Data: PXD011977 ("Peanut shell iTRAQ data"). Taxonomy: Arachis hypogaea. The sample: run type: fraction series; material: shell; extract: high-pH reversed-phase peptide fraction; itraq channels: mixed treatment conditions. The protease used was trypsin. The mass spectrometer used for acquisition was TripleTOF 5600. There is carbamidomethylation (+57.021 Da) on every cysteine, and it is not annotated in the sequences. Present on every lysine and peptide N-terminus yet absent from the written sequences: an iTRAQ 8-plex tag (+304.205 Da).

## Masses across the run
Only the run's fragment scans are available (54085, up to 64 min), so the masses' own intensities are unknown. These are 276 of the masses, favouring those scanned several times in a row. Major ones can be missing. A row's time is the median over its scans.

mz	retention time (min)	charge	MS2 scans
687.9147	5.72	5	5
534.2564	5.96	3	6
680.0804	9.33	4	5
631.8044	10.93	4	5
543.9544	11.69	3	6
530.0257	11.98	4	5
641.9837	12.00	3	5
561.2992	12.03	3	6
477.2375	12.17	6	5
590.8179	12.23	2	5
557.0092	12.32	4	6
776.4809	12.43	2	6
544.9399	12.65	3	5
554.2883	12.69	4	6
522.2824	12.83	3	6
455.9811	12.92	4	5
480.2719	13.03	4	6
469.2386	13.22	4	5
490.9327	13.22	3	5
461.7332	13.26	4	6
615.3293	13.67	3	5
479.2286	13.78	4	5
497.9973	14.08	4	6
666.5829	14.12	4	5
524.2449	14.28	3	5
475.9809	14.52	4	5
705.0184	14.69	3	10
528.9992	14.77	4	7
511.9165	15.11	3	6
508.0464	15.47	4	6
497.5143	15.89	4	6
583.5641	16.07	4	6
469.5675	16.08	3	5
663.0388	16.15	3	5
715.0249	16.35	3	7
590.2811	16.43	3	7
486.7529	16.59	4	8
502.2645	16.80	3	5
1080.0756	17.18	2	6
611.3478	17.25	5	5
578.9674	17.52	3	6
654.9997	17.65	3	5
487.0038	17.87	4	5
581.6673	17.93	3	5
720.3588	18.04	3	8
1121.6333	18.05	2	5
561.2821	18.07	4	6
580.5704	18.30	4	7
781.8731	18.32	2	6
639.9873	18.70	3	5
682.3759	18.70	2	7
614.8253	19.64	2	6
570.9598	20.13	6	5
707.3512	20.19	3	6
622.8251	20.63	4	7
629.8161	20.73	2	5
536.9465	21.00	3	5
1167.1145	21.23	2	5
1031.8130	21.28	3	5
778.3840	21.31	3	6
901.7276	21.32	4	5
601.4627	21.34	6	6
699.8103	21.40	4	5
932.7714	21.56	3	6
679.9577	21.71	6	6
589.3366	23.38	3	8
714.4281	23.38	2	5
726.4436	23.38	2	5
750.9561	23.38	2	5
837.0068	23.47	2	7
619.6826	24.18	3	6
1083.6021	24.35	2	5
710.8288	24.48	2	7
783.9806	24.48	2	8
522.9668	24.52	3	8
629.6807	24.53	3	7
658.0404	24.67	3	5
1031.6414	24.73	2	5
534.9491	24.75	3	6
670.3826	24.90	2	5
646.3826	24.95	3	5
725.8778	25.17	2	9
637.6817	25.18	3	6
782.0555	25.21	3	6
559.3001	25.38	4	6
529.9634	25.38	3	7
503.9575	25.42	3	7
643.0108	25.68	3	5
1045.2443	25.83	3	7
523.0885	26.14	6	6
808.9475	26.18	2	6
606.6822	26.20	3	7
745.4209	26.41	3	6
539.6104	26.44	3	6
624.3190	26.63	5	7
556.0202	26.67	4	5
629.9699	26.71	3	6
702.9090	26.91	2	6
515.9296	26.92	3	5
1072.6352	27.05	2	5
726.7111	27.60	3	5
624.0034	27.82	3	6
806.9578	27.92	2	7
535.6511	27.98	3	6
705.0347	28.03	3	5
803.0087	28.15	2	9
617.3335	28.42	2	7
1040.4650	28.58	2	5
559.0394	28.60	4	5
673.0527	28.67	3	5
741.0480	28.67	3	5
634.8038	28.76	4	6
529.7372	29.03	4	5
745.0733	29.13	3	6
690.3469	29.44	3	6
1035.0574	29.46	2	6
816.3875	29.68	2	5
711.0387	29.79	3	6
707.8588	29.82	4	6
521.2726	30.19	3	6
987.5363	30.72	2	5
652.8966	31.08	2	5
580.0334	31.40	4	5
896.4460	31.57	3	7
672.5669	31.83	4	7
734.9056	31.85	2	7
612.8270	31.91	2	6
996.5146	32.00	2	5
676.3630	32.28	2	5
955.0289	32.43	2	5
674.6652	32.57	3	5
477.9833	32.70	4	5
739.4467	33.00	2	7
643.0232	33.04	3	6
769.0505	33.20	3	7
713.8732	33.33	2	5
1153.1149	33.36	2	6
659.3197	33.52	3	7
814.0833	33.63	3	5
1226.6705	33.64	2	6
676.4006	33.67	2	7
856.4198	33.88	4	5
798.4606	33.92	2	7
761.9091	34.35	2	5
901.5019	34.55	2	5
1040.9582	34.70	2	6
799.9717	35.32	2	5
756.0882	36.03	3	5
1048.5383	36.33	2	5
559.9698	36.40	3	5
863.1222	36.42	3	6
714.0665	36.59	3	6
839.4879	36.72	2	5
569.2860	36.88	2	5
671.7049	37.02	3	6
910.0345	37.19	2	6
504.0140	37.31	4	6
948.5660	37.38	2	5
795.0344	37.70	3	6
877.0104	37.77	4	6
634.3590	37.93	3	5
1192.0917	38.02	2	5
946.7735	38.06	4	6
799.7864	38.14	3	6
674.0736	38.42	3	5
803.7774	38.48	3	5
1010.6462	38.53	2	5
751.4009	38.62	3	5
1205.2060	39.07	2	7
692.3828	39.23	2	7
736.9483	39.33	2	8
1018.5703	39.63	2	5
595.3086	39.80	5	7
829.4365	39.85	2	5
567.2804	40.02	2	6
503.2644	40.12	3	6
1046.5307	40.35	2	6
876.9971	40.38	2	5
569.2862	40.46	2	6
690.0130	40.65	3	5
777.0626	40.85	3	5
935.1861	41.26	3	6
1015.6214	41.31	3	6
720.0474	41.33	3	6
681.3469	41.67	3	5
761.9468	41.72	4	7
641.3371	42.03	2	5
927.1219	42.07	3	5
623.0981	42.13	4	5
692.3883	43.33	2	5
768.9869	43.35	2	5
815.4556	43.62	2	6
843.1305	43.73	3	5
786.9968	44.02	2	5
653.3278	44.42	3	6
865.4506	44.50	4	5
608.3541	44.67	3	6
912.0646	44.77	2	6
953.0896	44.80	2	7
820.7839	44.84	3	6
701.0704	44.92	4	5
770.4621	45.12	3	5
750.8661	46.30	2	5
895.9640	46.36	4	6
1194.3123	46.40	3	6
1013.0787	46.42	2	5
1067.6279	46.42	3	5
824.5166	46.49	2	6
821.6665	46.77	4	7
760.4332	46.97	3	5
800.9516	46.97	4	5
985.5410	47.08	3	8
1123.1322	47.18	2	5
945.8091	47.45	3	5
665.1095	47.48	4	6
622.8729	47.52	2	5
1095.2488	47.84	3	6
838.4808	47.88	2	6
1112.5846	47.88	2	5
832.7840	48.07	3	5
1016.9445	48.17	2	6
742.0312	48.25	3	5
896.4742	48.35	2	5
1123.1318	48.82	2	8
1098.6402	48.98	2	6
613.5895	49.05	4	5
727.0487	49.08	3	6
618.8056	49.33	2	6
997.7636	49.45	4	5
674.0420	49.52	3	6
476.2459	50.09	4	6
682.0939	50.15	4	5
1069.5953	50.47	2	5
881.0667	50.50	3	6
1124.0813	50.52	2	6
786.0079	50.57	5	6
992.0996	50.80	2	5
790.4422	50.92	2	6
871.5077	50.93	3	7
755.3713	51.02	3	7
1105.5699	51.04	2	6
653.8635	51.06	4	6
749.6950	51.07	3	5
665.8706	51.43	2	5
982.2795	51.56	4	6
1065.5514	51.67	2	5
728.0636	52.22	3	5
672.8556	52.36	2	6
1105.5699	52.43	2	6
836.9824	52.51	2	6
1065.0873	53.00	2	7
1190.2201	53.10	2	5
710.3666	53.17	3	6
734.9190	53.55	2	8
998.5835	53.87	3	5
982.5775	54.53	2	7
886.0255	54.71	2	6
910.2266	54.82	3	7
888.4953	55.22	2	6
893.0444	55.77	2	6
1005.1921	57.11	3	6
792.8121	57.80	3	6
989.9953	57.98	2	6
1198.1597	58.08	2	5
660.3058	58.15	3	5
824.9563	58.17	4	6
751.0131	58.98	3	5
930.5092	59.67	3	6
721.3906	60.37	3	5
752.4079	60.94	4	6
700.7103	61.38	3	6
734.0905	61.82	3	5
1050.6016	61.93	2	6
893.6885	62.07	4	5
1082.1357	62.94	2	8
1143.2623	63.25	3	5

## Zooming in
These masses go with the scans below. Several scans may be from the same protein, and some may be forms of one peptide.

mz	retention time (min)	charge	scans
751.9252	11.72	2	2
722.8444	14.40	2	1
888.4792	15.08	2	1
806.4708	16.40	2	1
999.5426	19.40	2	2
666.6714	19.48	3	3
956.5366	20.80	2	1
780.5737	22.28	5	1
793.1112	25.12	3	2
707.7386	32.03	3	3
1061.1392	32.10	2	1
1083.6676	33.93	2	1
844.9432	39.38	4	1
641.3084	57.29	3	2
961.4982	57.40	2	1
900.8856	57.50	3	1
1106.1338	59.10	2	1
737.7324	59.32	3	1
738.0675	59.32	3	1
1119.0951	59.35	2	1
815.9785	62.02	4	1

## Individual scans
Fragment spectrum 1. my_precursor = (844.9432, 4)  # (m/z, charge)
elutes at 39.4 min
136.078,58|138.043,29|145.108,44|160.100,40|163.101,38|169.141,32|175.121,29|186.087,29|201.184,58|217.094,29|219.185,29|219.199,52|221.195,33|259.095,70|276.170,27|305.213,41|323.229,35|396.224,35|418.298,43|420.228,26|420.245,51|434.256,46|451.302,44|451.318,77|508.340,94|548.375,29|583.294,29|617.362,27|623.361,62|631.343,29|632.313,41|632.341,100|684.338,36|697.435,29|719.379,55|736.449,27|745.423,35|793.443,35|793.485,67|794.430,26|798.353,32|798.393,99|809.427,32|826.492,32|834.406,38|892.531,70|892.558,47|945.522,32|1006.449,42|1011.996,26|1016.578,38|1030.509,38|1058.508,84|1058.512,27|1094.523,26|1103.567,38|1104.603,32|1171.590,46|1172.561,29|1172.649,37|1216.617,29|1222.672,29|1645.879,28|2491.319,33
Fragment assignments: {"451.318": "y1 +K", "508.340": "y2 +G", "623.361": "y3 +D", "736.449": "y4 +L", "793.485": "y5 +G", "892.531": "y6 +V", "420.245": "b1 +D", "583.294": "b2 +Y", "684.338": "b3 +T", "798.393": "b4 +N", "1058.508": "b6 +PY", "1171.590": "b7 +L", "1030.509": "a6", "396.224": "PVAQ internal", "136.078": "Y immonium", "305.213": "cleaved tag"}
Candidate: DYTNPYLPVAQSAMEGSGQAVVGLDGK via the M+1 peak - 0.70; alternatively DYTNPYLPVAQ(+0.98)SAMEGSGQAVVGLDGK - 0.10; alternatively DYTNPYLPVAQSAMEGSGQ(+0.98)AVVGLDGK - 0.10
The 1 Da shift has two readings: isotope or deamidation.
Source protein: RRM domain-containing protein (Ahy_A07g034016, A0A445CAT4)

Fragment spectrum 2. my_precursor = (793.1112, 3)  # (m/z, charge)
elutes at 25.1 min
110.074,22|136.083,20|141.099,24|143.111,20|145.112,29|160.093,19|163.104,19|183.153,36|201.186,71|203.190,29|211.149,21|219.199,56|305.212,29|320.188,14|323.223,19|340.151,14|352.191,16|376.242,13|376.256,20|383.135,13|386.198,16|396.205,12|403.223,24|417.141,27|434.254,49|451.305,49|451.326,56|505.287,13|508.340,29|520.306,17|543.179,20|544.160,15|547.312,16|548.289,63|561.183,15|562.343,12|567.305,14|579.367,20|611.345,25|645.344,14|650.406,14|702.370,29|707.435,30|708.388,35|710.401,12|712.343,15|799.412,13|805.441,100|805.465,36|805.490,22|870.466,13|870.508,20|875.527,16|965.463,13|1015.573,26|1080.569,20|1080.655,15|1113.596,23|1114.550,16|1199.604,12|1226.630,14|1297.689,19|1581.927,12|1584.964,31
Fragment assignments: {"451.326": "y1 +K", "508.340": "y2 +G", "579.367": "y3 +A", "650.406": "y4 +A", "707.435": "y5 +G", "870.508": "y6 +Y", "1080.655": "y8 +PI", "434.254": "b1 +E", "548.289": "b2 +N", "645.344": "b3 +P", "702.370": "b4 +G", "799.412": "b5 +P", "1113.596": "b9", "1297.689": "b11 +LA", "562.343": "y3-NH3", "520.306": "a2", "305.212": "cleaved tag"}
Candidate: ENPGPISGGLAPIYGAAGK - 0.99
Source protein: Sphingosine-1-phosphate lyase (Ahy_A04g017242, A0A445DAH1)

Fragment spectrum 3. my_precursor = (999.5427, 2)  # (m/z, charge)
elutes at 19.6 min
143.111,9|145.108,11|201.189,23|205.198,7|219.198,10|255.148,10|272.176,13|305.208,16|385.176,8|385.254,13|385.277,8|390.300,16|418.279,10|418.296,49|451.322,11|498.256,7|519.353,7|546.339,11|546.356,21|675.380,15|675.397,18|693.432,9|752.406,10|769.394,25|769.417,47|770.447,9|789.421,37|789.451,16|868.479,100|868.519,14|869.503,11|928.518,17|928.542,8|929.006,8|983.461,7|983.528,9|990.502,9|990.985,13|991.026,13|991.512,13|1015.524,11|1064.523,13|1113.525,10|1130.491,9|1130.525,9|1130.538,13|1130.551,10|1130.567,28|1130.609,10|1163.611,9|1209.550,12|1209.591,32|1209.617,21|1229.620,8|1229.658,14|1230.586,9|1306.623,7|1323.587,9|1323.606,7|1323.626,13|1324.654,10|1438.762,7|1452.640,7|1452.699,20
Fragment assignments: {"272.176": "y2 +PR", "385.254": "y3 +L", "769.417": "y7", "868.479": "y8 +V", "983.528": "y9 +D", "1209.617": "y11 +PE", "1452.699": "y13 +EN", "418.296": "b1 +L", "546.356": "b2 +Q", "675.397": "b3 +E", "789.451": "b4 +N", "1015.524": "b6 +PE", "1130.567": "b7 +D", "1229.620": "b8 +V", "255.148": "y2-NH3", "752.406": "y7-NH3", "1306.623": "y12-NH3", "1113.525": "b7-NH3", "390.300": "a1", "990.502": "precursor-H2O++", "991.026": "precursor-NH3++", "498.256": "PTGEL internal"}
Candidate: LQENPEDVPTGELPR - 0.99
Source protein: DNA replication licensing factor MCM5 (Ahy_A01g001332, A0A445EN43)

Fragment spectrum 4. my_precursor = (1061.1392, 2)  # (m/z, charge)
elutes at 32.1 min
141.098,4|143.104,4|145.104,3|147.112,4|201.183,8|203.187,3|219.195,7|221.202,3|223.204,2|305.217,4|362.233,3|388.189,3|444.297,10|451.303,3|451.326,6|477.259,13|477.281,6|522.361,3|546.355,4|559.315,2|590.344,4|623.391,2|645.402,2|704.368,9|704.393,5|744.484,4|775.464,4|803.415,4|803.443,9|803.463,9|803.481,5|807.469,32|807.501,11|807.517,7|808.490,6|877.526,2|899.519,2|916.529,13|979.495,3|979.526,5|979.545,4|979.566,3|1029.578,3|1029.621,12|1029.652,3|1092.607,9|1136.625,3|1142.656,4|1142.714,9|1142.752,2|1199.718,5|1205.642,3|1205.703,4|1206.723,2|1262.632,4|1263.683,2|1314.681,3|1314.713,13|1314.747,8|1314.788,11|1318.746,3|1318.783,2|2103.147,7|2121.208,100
Fragment assignments: {"451.326": "y1 +K", "522.361": "y2 +A", "623.391": "y3 +T", "807.501": "y5 +PS", "979.545": "y7 +GD", "1092.607": "y8 +L", "1205.703": "y9 +L", "1318.783": "y10 +L", "362.233": "b1 +G", "477.259": "b2 +D", "590.344": "b3 +I", "704.393": "b4 +N", "803.463": "b5 +V", "916.529": "b6 +L", "1029.621": "b7 +L", "1142.714": "b8 +L", "1199.718": "b9 +G", "1314.747": "b10 +D", "899.519": "b6-NH3", "775.464": "a5"}
Candidate: GDINVLLLGDPSTAK - 0.99
Source protein: DNA replication licensing factor MCM5 (Ahy_A01g001332, A0A445EN43)

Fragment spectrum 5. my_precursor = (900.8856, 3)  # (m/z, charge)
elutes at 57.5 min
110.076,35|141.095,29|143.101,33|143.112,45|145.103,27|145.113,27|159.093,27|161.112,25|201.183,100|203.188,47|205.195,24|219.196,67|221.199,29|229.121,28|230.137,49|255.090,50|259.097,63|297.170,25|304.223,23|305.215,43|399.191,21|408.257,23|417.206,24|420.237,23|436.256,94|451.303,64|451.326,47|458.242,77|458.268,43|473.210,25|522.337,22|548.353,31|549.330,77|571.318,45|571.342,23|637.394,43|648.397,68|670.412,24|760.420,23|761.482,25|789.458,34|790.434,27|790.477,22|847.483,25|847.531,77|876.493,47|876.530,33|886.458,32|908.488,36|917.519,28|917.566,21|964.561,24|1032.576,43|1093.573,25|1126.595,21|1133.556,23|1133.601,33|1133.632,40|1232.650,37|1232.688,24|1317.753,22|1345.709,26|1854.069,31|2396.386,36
Fragment assignments: {"451.326": "y1 +K", "637.394": "y2 +W", "847.531": "y4 +PI", "436.256": "b1 +M", "549.330": "b2 +I", "648.397": "b3 +V", "761.482": "b4 +L", "876.530": "b5 +D", "1854.069": "b11", "408.257": "a1", "159.093": "W immonium"}
Candidate: MIVLDLFADVKPIWK - 0.99
Source protein: peptidylprolyl isomerase (Ahy_B08g089978, A0A444XZ95)

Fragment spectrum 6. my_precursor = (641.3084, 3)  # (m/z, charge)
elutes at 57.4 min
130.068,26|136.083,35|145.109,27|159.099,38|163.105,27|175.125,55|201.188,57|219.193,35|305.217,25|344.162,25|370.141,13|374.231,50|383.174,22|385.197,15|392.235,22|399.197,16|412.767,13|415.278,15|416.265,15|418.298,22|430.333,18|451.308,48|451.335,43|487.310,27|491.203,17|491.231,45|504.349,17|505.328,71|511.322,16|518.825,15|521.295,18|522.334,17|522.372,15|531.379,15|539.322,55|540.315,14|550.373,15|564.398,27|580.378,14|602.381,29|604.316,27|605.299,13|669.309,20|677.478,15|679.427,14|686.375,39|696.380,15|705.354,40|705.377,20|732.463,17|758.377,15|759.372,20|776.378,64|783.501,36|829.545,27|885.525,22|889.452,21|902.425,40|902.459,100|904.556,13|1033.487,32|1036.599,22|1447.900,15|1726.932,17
Fragment assignments: {"604.316": "y5", "705.354": "y6 +T", "776.378": "y7 +A", "539.322": "b2 +SF", "686.375": "b3 +F", "902.459": "b5 +TD", "1033.487": "b6 +M", "758.377": "y7-H2O", "759.372": "y7-NH3", "521.295": "b2-H2O", "511.322": "a2"}
Candidate: SFFTDMLATLSNDR - 0.99
Source protein: Beta-glucosidase (Ahy_B08g091286, A0A444Y206)

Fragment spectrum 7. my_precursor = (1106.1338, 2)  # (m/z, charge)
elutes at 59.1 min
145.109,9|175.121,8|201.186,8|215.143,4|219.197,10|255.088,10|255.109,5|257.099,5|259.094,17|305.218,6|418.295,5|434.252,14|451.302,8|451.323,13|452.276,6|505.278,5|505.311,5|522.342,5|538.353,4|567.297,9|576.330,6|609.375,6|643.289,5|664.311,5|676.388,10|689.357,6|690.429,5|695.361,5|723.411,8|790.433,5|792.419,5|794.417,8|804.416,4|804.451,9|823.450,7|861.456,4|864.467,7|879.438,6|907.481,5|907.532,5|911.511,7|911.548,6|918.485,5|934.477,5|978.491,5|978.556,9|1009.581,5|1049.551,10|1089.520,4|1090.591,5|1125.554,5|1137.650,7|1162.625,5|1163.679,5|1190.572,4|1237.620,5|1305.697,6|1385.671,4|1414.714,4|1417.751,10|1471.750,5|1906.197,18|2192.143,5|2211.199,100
Fragment assignments: {"175.121": "y1 +R", "676.388": "y5", "1049.551": "y8 +MEI", "1162.625": "y9 +L", "434.252": "b1 +E", "576.330": "b3 +AA", "723.411": "b4 +F", "907.532": "b6 +AL", "978.556": "b7 +A"}
Candidate: EAAFALAALMEIPIQYR - 0.90
Source protein: RING-type domain-containing protein (Ahy_A03g012183, A0A445DSS2)

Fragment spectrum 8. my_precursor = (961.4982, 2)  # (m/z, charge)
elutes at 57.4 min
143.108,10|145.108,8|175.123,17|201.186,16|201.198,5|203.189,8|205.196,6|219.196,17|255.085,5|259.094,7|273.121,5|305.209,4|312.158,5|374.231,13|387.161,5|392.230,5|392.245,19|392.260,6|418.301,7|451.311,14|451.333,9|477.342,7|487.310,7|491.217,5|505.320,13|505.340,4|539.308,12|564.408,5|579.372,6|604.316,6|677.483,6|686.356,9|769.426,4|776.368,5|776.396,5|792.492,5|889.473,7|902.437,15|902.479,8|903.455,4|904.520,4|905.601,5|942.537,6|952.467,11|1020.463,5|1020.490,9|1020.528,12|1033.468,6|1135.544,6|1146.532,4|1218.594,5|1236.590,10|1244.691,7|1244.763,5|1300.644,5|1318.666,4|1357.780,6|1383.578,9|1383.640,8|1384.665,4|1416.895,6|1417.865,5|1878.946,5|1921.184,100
Fragment assignments: {"491.217": "y4", "604.316": "y5 +L", "776.396": "y7 +AT", "889.473": "y8 +L", "1020.528": "y9 +M", "1135.544": "y10 +D", "1236.590": "y11 +T", "1383.640": "y12 +F", "392.245": "b1 +S", "539.308": "b2 +F", "1318.666": "b9", "273.121": "y2-NH3", "387.161": "y3-NH3", "1218.594": "y11-H2O", "769.426": "b4-H2O", "1300.644": "b9-H2O", "952.467": "precursor-H2O++"}
Candidate: SFFTDMLATLSNDR - 0.99
Source protein: Beta-glucosidase (Ahy_B08g091286, A0A444Y206)

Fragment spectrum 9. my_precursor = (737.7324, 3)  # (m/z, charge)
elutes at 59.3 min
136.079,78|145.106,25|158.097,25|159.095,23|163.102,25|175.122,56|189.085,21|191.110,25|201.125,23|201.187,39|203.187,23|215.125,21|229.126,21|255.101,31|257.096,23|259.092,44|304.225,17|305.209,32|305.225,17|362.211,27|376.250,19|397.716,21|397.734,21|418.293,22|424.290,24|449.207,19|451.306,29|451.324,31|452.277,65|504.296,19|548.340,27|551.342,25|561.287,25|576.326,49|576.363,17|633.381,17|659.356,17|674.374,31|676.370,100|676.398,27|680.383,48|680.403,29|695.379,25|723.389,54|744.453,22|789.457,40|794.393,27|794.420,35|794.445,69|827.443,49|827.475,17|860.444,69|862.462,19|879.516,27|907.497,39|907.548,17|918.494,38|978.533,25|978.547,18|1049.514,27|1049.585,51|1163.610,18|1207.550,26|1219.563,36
Fragment assignments: {"676.370": "y5", "789.457": "y6 +I", "918.494": "y7 +E", "576.326": "b3 +EAA", "723.389": "b4 +F", "794.420": "b5 +A", "907.497": "b6 +L", "978.547": "b7 +A", "1049.585": "b8 +A", "449.207": "y3-NH3", "659.356": "y5-NH3", "548.340": "a3", "879.516": "a6", "305.209": "cleaved tag"}
Candidate: EAAFALAALMEIPIQYR - 0.99
Source protein: RING-type domain-containing protein (Ahy_A03g012183, A0A445DSS2)

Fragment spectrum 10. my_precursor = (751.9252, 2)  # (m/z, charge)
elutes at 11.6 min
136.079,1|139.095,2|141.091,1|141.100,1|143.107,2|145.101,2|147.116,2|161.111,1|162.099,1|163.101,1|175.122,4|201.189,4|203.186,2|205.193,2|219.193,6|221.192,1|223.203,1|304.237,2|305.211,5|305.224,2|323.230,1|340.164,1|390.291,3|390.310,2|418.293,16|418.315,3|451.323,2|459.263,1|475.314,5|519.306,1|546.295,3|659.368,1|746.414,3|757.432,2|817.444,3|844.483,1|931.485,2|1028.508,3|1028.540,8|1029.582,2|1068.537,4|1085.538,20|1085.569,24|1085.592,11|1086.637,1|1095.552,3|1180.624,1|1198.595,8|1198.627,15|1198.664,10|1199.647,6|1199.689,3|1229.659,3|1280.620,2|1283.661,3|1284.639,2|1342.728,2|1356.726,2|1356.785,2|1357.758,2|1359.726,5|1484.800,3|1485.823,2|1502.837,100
Fragment assignments: {"175.122": "y1 +R", "459.263": "y4 +ANV", "546.295": "y5 +S", "659.368": "y6 +I", "746.414": "y7 +S", "817.444": "y8 +A", "931.485": "y9 +N", "1028.540": "y10 +P", "1085.569": "y11 +G", "418.293": "b1 +I", "475.314": "b2 +G", "757.432": "b5 +PNA", "844.483": "b6 +S", "1229.659": "b10", "1068.537": "y11-NH3", "390.291": "a1", "1502.837": "precursor", "305.211": "cleaved tag"}
Candidate: IGPNASISANVR - 0.99
Source protein: Uncharacterized protein (Ahy_B05g076064, A0A444Z2V2)

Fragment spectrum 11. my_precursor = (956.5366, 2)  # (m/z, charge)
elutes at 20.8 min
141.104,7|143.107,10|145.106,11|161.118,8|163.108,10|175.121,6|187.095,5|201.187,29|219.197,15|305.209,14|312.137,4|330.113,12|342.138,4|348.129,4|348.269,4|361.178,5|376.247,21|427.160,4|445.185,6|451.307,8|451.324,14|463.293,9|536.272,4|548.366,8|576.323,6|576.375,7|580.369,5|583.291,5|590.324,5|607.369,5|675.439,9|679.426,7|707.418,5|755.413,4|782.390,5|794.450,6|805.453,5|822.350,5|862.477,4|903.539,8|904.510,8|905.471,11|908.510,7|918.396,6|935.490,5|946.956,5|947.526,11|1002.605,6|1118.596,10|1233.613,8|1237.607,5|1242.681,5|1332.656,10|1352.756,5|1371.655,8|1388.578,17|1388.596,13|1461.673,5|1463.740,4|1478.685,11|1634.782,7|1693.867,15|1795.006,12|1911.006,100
Fragment assignments: {"451.324": "y1 +K", "580.369": "y2 +E", "679.426": "y3 +V", "794.450": "y4 +D", "1237.607": "y8", "376.247": "b1 +A", "576.375": "b3 +SL", "675.439": "b4 +V", "904.510": "b6 +ND", "1118.596": "b8 +VD", "1233.613": "b9 +D", "548.366": "a3", "947.526": "precursor-H2O++"}
Candidate: ASLVNDVDDVEK - 0.99
Source protein: inorganic diphosphatase (Ahy_A02g005783, A0A445E8D9)

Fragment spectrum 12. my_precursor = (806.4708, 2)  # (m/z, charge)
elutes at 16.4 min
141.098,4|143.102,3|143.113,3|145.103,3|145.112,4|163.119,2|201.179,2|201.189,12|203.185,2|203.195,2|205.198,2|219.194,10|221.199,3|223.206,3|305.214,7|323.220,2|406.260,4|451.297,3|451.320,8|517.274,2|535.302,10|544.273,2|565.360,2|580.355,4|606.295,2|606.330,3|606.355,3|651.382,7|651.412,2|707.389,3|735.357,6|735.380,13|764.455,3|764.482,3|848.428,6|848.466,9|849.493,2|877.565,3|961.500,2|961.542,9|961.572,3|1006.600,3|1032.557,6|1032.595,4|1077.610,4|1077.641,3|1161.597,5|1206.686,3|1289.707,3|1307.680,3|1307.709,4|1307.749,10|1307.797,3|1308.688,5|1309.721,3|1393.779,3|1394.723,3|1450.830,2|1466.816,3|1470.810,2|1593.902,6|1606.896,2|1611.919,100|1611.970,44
Fragment assignments: {"451.320": "y1 +K", "580.355": "y2 +E", "764.482": "y4 +LA", "877.565": "y5 +L", "1006.600": "y6 +E", "1077.641": "y7 +A", "1206.686": "y8 +E", "406.260": "b1 +T", "535.302": "b2 +E", "606.330": "b3 +A", "735.380": "b4 +E", "848.466": "b5 +L", "961.542": "b6 +L", "1032.595": "b7 +A", "707.389": "a4", "305.214": "cleaved tag"}
Candidate: TEAELLAEK - 0.99
Source protein: Malate dehydrogenase [NADP], chloroplastic (Ahy_B09g098555, A0A444XRL1)

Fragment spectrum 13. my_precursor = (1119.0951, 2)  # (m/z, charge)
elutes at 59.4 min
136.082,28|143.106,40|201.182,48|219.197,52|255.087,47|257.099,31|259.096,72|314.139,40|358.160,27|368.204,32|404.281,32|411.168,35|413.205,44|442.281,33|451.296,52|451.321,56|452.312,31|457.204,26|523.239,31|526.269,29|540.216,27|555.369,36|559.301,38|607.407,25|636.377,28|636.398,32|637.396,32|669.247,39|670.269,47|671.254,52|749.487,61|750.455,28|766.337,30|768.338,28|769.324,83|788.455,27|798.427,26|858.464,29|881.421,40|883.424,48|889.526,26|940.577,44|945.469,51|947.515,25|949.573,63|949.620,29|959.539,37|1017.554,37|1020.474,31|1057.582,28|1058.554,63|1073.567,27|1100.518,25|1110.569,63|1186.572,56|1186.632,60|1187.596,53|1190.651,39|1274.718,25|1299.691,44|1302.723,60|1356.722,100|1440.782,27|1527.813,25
Fragment assignments: no assignments
Candidate: unidentified

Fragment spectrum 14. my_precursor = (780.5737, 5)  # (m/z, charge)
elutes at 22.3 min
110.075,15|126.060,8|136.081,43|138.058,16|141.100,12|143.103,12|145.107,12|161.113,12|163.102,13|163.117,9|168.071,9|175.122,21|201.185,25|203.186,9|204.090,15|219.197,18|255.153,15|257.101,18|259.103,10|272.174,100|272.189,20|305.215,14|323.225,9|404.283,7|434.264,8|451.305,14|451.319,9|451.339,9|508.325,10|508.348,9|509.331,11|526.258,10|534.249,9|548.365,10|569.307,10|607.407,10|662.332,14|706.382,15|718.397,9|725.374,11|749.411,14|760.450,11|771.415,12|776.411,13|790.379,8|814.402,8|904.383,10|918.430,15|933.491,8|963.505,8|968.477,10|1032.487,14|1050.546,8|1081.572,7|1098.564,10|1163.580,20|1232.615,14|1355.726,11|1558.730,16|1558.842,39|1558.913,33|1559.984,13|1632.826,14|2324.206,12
Fragment assignments: {"175.122": "y1 +R", "272.174": "y2 +P", "662.332": "y5 +QFD", "790.379": "y6 +Q", "918.430": "y7 +Q", "706.382": "b3 +TYH", "1163.580": "b7", "725.374": "b10++ +SAQ", "1098.564": "b18++", "2324.206": "b19 +Q", "1032.487": "b6-H2O", "1232.615": "b8-H2O", "305.215": "cleaved tag"}
Candidate: TYHQESISAQVPHGISGVQYSENYQQQFDPR via the M+1 peak - 0.65; alternatively TYHQESISAQVPHGISGVQYSEN(+0.98)YQQQFDPR - 0.15; alternatively TYHQESISAQVPHGISGVQ(+0.98)YSENYQQQFDPR - 0.05
The 1 Da shift has two readings: isotope or deamidation.
Source protein: Sec16 Sec23-binding domain-containing protein (Ahy_A03g016018, A0A445E1Z9)

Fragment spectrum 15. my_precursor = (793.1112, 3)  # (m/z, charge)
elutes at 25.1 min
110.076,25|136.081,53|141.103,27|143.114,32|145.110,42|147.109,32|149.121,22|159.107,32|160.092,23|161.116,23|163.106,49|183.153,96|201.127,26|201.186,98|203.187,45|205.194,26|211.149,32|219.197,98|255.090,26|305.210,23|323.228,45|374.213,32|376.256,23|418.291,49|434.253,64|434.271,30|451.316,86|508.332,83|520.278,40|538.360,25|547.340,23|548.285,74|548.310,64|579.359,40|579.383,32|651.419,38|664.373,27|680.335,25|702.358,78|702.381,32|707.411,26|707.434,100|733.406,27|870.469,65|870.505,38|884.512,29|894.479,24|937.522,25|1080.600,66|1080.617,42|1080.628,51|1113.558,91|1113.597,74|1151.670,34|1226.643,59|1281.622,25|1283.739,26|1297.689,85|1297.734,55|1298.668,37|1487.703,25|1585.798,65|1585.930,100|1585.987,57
Same precursor as scan 2 and at about the same time. The peaks in common include scan 2's b1, b4, b9, b11, y1, y2, y5 and y6.
Fragment assignments: {"451.316": "y1 +K", "508.332": "y2 +G", "579.383": "y3 +A", "707.434": "y5 +GA", "870.505": "y6 +Y", "1080.628": "y8 +PI", "1151.670": "y9 +A", "733.406": "y13++", "434.253": "b1 +E", "702.381": "b4 +NPG", "1113.597": "b9", "1297.689": "b11 +LA", "305.210": "cleaved tag"}
Candidate: ENPGPISGGLAPIYGAAGK - 0.99
Source protein: Sphingosine-1-phosphate lyase (Ahy_A04g017242, A0A445DAH1)

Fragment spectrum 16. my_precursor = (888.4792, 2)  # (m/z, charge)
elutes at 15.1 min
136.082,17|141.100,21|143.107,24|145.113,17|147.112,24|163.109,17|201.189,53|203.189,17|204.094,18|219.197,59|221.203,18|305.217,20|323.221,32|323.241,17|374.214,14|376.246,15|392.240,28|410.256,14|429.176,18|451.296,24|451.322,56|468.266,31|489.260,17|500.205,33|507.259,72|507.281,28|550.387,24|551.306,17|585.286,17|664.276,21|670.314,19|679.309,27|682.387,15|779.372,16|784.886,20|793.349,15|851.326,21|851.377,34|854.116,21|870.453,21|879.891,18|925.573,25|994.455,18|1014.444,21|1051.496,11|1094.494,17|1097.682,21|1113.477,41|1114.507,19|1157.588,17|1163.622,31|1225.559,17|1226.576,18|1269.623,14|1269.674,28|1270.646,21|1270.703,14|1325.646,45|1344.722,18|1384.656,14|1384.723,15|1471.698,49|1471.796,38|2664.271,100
Fragment assignments: {"451.322": "y1 +K", "550.387": "y2 +V", "1269.674": "y9", "1384.723": "y10 +N(+0.98)", "392.240": "b1 +S", "507.281": "b2 +N(+0.98)", "679.309": "b4 +GD", "851.377": "b6 +GD", "1014.444": "b7 +Y", "1226.576": "b9 +VL", "1325.646": "b10 +V", "489.260": "b2-H2O"}
Candidate: SN(+0.98)GDGDYVLVK - 0.98
Source protein: Malate dehydrogenase [NADP], chloroplastic (Ahy_B09g098555, A0A444XRL1)

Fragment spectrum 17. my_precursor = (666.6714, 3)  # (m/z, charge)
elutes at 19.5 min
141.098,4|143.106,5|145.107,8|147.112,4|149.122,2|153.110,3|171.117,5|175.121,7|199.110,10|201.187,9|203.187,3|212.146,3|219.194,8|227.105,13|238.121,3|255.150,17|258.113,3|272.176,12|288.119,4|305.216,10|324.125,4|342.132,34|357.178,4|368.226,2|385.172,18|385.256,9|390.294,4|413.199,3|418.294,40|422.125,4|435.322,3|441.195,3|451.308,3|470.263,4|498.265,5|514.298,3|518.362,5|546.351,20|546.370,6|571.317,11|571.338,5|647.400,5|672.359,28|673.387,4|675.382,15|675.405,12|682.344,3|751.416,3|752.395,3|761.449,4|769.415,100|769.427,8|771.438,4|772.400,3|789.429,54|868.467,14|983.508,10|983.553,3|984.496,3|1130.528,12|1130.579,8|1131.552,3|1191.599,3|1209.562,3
The same neutral mass as scan 3, in a different charge state and at about the same time. Shared peaks include that scan's b1, b2, b3, b7, y2, y3, y7 and y9.
Fragment assignments: {"175.121": "y1 +R", "272.176": "y2 +P", "385.256": "y3 +L", "514.298": "y4 +E", "571.317": "y5 +G", "672.359": "y6 +T", "769.415": "y7 +P", "983.508": "y9 +DV", "418.294": "b1 +L", "546.351": "b2 +Q", "675.405": "b3 +E", "789.429": "b4 +N", "1130.579": "b7 +PED", "255.150": "y2-NH3", "368.226": "y3-NH3", "751.416": "y7-H2O", "752.395": "y7-NH3", "1191.599": "y11-H2O", "771.438": "b4-H2O", "772.400": "b4-NH3", "868.467": "b5-H2O", "390.294": "a1", "518.362": "a2", "647.400": "a3", "288.119": "TGE internal", "385.172": "PTGE internal", "413.199": "DVPT internal", "441.195": "PEDV internal"}
Candidate: LQENPEDVPTGELPR - 0.99
Source protein: DNA replication licensing factor MCM5 (Ahy_A01g001332, A0A445EN43)

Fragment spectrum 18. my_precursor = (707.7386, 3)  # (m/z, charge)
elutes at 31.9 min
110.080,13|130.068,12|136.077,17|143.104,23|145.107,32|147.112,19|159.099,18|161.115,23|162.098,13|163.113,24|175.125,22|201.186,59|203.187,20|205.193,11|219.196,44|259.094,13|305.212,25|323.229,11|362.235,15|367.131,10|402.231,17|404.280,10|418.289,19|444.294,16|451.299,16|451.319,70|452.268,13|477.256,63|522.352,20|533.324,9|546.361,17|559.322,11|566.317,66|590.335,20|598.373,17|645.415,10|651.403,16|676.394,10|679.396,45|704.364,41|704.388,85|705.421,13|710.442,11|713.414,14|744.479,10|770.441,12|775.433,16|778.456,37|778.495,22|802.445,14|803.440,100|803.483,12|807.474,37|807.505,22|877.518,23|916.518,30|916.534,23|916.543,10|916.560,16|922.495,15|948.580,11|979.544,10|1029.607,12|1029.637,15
Same neutral mass as scan 4, in a different charge state and at about the same time. The peaks in common include scan 4's b2, b3, b4, b6, b7, y1, y2 and y7.
Fragment assignments: {"451.319": "y1 +K", "522.352": "y2 +A", "710.442": "y4 +ST", "807.474": "y5 +P", "979.544": "y7 +GD", "362.235": "b1 +G", "477.256": "b2 +D", "590.335": "b3 +I", "704.388": "b4 +N", "916.543": "b6 +VL", "1029.637": "b7 +L", "676.394": "a4", "305.212": "cleaved tag"}
Candidate: GDINVLLLGDPSTAK - 0.99
Source protein: DNA replication licensing factor MCM5 (Ahy_A01g001332, A0A445EN43)

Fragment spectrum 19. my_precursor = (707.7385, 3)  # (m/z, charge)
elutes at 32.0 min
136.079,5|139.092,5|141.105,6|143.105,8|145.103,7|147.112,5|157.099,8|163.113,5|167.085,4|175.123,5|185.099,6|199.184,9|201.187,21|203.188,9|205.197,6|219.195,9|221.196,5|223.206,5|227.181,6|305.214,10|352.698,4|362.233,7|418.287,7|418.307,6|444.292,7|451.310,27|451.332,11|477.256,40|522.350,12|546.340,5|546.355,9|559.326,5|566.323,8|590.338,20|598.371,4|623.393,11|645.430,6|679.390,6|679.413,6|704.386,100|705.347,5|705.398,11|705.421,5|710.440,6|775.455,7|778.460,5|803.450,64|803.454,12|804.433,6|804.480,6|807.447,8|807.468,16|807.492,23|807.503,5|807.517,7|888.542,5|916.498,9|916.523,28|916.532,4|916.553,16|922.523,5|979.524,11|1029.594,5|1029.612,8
The same precursor as scan 18 and at about the same time. Shared peaks include that scan's b3, b4, b6, y1, y2, y4, y5 and y7.
Fragment assignments: {"451.310": "y1 +K", "522.350": "y2 +A", "623.393": "y3 +T", "710.440": "y4 +S", "807.492": "y5 +P", "922.523": "y6 +D", "979.524": "y7 +G", "362.233": "b1 +G", "477.256": "b2 +D", "590.338": "b3 +I", "704.386": "b4 +N", "803.454": "b5 +V", "916.532": "b6 +L", "1029.612": "b7 +L", "775.455": "a5", "888.542": "a6"}
Candidate: GDINVLLLGDPSTAK - 0.99
Source protein: DNA replication licensing factor MCM5 (Ahy_A01g001332, A0A445EN43)

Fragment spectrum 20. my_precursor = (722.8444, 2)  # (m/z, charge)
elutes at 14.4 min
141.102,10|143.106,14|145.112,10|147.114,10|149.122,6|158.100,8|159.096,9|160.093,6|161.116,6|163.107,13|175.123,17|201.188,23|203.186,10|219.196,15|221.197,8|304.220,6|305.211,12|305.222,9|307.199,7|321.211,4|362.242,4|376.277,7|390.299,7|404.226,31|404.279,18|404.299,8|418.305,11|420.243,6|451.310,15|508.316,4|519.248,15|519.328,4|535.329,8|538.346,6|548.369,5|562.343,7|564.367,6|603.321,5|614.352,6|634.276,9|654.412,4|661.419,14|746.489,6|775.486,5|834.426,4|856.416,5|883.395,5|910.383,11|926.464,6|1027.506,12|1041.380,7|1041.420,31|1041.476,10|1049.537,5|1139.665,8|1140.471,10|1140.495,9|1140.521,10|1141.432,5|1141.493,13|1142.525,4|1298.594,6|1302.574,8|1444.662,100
Fragment assignments: {"404.226": "y4", "519.248": "y5 +D", "634.276": "y6 +D", "910.383": "y8 +FE", "1041.420": "y9 +M", "404.279": "b1 +V", "535.329": "b2 +M", "926.464": "b5 +FED", "1041.476": "b6 +D", "376.277": "a1", "305.211": "cleaved tag"}
Candidate: VMFEDDGTAR - 0.99
Source protein: Sec16 Sec23-binding domain-containing protein (Ahy_A03g016018, A0A445E1Z9)

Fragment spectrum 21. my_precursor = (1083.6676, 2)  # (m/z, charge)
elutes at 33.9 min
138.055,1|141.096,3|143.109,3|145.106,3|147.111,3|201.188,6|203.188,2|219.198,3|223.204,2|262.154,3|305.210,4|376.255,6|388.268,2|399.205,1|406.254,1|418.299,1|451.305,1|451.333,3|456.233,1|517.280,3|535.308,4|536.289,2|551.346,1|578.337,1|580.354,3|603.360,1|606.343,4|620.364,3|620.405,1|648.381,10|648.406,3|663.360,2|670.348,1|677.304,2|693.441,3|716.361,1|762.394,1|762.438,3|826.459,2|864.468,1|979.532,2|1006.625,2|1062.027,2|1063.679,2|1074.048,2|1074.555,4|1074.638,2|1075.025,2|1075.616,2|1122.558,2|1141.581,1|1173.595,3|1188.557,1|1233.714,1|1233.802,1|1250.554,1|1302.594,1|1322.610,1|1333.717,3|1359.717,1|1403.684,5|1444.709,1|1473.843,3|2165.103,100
Fragment assignments: {"580.354": "y2 +EK", "693.441": "y3 +L", "1006.625": "y6 +TLV", "1063.679": "y7 +G", "406.254": "b1 +T", "535.308": "b2 +E", "648.381": "b3 +L", "1473.843": "b12", "517.280": "b2-H2O", "1074.638": "precursor-H2O++", "305.210": "cleaved tag"}
Candidate: TELPSTGLGTLVLEK - 0.90
Source protein: Sphingosine-1-phosphate lyase (Ahy_A04g017242, A0A445DAH1)

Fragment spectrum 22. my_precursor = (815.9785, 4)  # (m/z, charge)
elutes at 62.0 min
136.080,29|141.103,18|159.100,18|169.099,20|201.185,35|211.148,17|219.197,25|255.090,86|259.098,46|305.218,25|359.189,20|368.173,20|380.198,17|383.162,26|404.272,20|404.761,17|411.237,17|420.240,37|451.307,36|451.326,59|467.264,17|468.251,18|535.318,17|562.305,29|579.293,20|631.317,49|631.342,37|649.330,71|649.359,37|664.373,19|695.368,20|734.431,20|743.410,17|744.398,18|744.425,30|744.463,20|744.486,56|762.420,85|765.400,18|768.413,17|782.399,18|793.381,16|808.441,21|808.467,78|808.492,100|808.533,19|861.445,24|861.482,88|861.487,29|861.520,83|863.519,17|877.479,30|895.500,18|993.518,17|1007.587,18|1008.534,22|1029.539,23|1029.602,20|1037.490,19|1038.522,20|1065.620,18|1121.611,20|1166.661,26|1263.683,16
Fragment assignments: {"451.326": "y1 +K", "808.492": "y4 +PLM(+15.99)", "1065.620": "y7 +SAV", "1166.661": "y8 +T", "420.240": "b1 +D", "562.305": "b3 +AA", "649.330": "b4 +S", "762.420": "b5 +I", "861.487": "b6 +V", "1029.602": "b8 +PA", "744.486": "y4-CH4SO", "744.463": "y11-H2O++", "631.342": "b4-H2O", "744.425": "b5-H2O", "734.431": "a5", "359.189": "TSAV internal"}
Candidate: DAASIVPAIQGIDSLIILTSAVPLM(+15.99)K - 0.90
Source protein: NAD(P)-binding domain-containing protein (Ahy_B02g060727, A0A445AJ72)

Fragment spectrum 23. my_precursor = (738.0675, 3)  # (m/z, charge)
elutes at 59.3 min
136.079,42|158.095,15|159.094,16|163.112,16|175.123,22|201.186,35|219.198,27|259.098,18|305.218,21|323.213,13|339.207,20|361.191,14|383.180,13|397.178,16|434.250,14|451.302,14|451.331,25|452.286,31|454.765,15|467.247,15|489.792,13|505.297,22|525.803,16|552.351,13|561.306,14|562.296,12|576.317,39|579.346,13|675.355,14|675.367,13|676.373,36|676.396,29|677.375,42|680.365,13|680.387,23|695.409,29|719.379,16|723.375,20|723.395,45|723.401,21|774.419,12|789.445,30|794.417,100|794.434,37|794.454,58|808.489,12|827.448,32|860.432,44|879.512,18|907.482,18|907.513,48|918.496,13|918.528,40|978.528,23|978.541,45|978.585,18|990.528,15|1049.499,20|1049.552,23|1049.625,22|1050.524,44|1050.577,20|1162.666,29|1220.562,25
Fragment assignments: {"676.373": "y5", "789.445": "y6 +I", "918.496": "y7 +E", "1049.552": "y8 +M", "434.250": "b1 +E", "505.297": "b2 +A", "576.317": "b3 +A", "723.401": "b4 +F", "794.434": "b5 +A", "907.513": "b6 +L", "978.541": "b7 +A", "1162.666": "b9 +AL", "158.095": "y1-NH3", "562.296": "y4-NH3", "677.375": "y5 iso1"}
Candidate: EAAFALAALMEIPIQYR via the M+1 peak - 0.80
Source protein: RING-type domain-containing protein (Ahy_A03g012183, A0A445DSS2), if the peptide is right

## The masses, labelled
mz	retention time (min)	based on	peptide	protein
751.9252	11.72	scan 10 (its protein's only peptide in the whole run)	IGPNASISANVR	Uncharacterized protein (A0A444Z2V2) (rests on one peptide)
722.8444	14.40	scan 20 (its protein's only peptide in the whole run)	VMFEDDGTAR	Sec16 Sec23-binding domain-containing protein (A0A445E1Z9) (rests on one peptide)
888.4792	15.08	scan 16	SN(+0.98)GDGDYVLVK	Malate dehydrogenase [NADP], chloroplastic (A0A444XRL1)
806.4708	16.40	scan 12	TEAELLAEK	Malate dehydrogenase [NADP], chloroplastic (A0A444XRL1)
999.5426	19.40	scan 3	LQENPEDVPTGELPR	DNA replication licensing factor MCM5 (A0A445EN43)
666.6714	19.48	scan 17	LQENPEDVPTGELPR	DNA replication licensing factor MCM5 (A0A445EN43)
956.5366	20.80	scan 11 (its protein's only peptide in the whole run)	ASLVNDVDDVEK	inorganic diphosphatase (A0A445E8D9) (rests on one peptide)
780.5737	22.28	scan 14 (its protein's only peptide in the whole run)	TYHQESISAQVPHGISGVQYSENYQQQFDPR via the M+1 peak (uncertain)	Sec16 Sec23-binding domain-containing protein (A0A445E1Z9) (rests on one peptide)
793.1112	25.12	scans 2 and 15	ENPGPISGGLAPIYGAAGK	Sphingosine-1-phosphate lyase (A0A445DAH1)
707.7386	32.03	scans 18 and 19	GDINVLLLGDPSTAK	DNA replication licensing factor MCM5 (A0A445EN43)
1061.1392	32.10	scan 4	GDINVLLLGDPSTAK	DNA replication licensing factor MCM5 (A0A445EN43)
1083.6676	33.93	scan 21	TELPSTGLGTLVLEK	Sphingosine-1-phosphate lyase (A0A445DAH1)
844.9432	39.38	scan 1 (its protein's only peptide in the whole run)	DYTNPYLPVAQSAMEGSGQAVVGLDGK via the M+1 peak (uncertain)	RRM domain-containing protein (A0A445CAT4) (rests on one peptide)
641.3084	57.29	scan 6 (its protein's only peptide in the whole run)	SFFTDMLATLSNDR	Beta-glucosidase (A0A444Y206) (rests on one peptide)
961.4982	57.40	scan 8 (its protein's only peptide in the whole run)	SFFTDMLATLSNDR	Beta-glucosidase (A0A444Y206) (rests on one peptide)
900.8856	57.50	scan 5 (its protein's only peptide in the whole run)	MIVLDLFADVKPIWK	peptidylprolyl isomerase (A0A444XZ95) (rests on one peptide)
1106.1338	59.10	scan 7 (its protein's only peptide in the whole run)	EAAFALAALMEIPIQYR	RING-type domain-containing protein (A0A445DSS2) (rests on one peptide)
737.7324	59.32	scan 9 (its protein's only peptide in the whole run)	EAAFALAALMEIPIQYR	RING-type domain-containing protein (A0A445DSS2) (rests on one peptide)
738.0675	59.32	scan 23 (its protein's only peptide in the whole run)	EAAFALAALMEIPIQYR via the M+1 peak (uncertain)	RING-type domain-containing protein (A0A445DSS2), if the peptide is right (rests on one peptide)
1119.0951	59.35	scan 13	unknown	-
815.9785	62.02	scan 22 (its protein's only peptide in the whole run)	DAASIVPAIQGIDSLIILTSAVPLM(+15.99)K	NAD(P)-binding domain-containing protein (A0A445AJ72) (rests on one peptide)

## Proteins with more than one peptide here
- Scans 2, 15 and 21: 2 peptides of Sphingosine-1-phosphate lyase (Ahy_A04g017242, A0A445DAH1). These scans cover residues 105-119 and 545-563 of its 582 residues.
- Scans 3, 4, 17, 18 and 19: 2 peptides of DNA replication licensing factor MCM5 (Ahy_A01g001332, A0A445EN43). These scans cover residues 1884-1898 and 2024-2038 of its 2424 residues.
- Scans 12 and 16: 2 peptides of Malate dehydrogenase [NADP], chloroplastic (Ahy_B09g098555, A0A444XRL1). These scans cover residues 378-388 and 405-413 of its 439 residues.
- Scans 14 and 20: 2 peptides of Sec16 Sec23-binding domain-containing protein (Ahy_A03g016018, A0A445E1Z9). These scans cover residues 448-457 and 814-844 of its 1117 residues.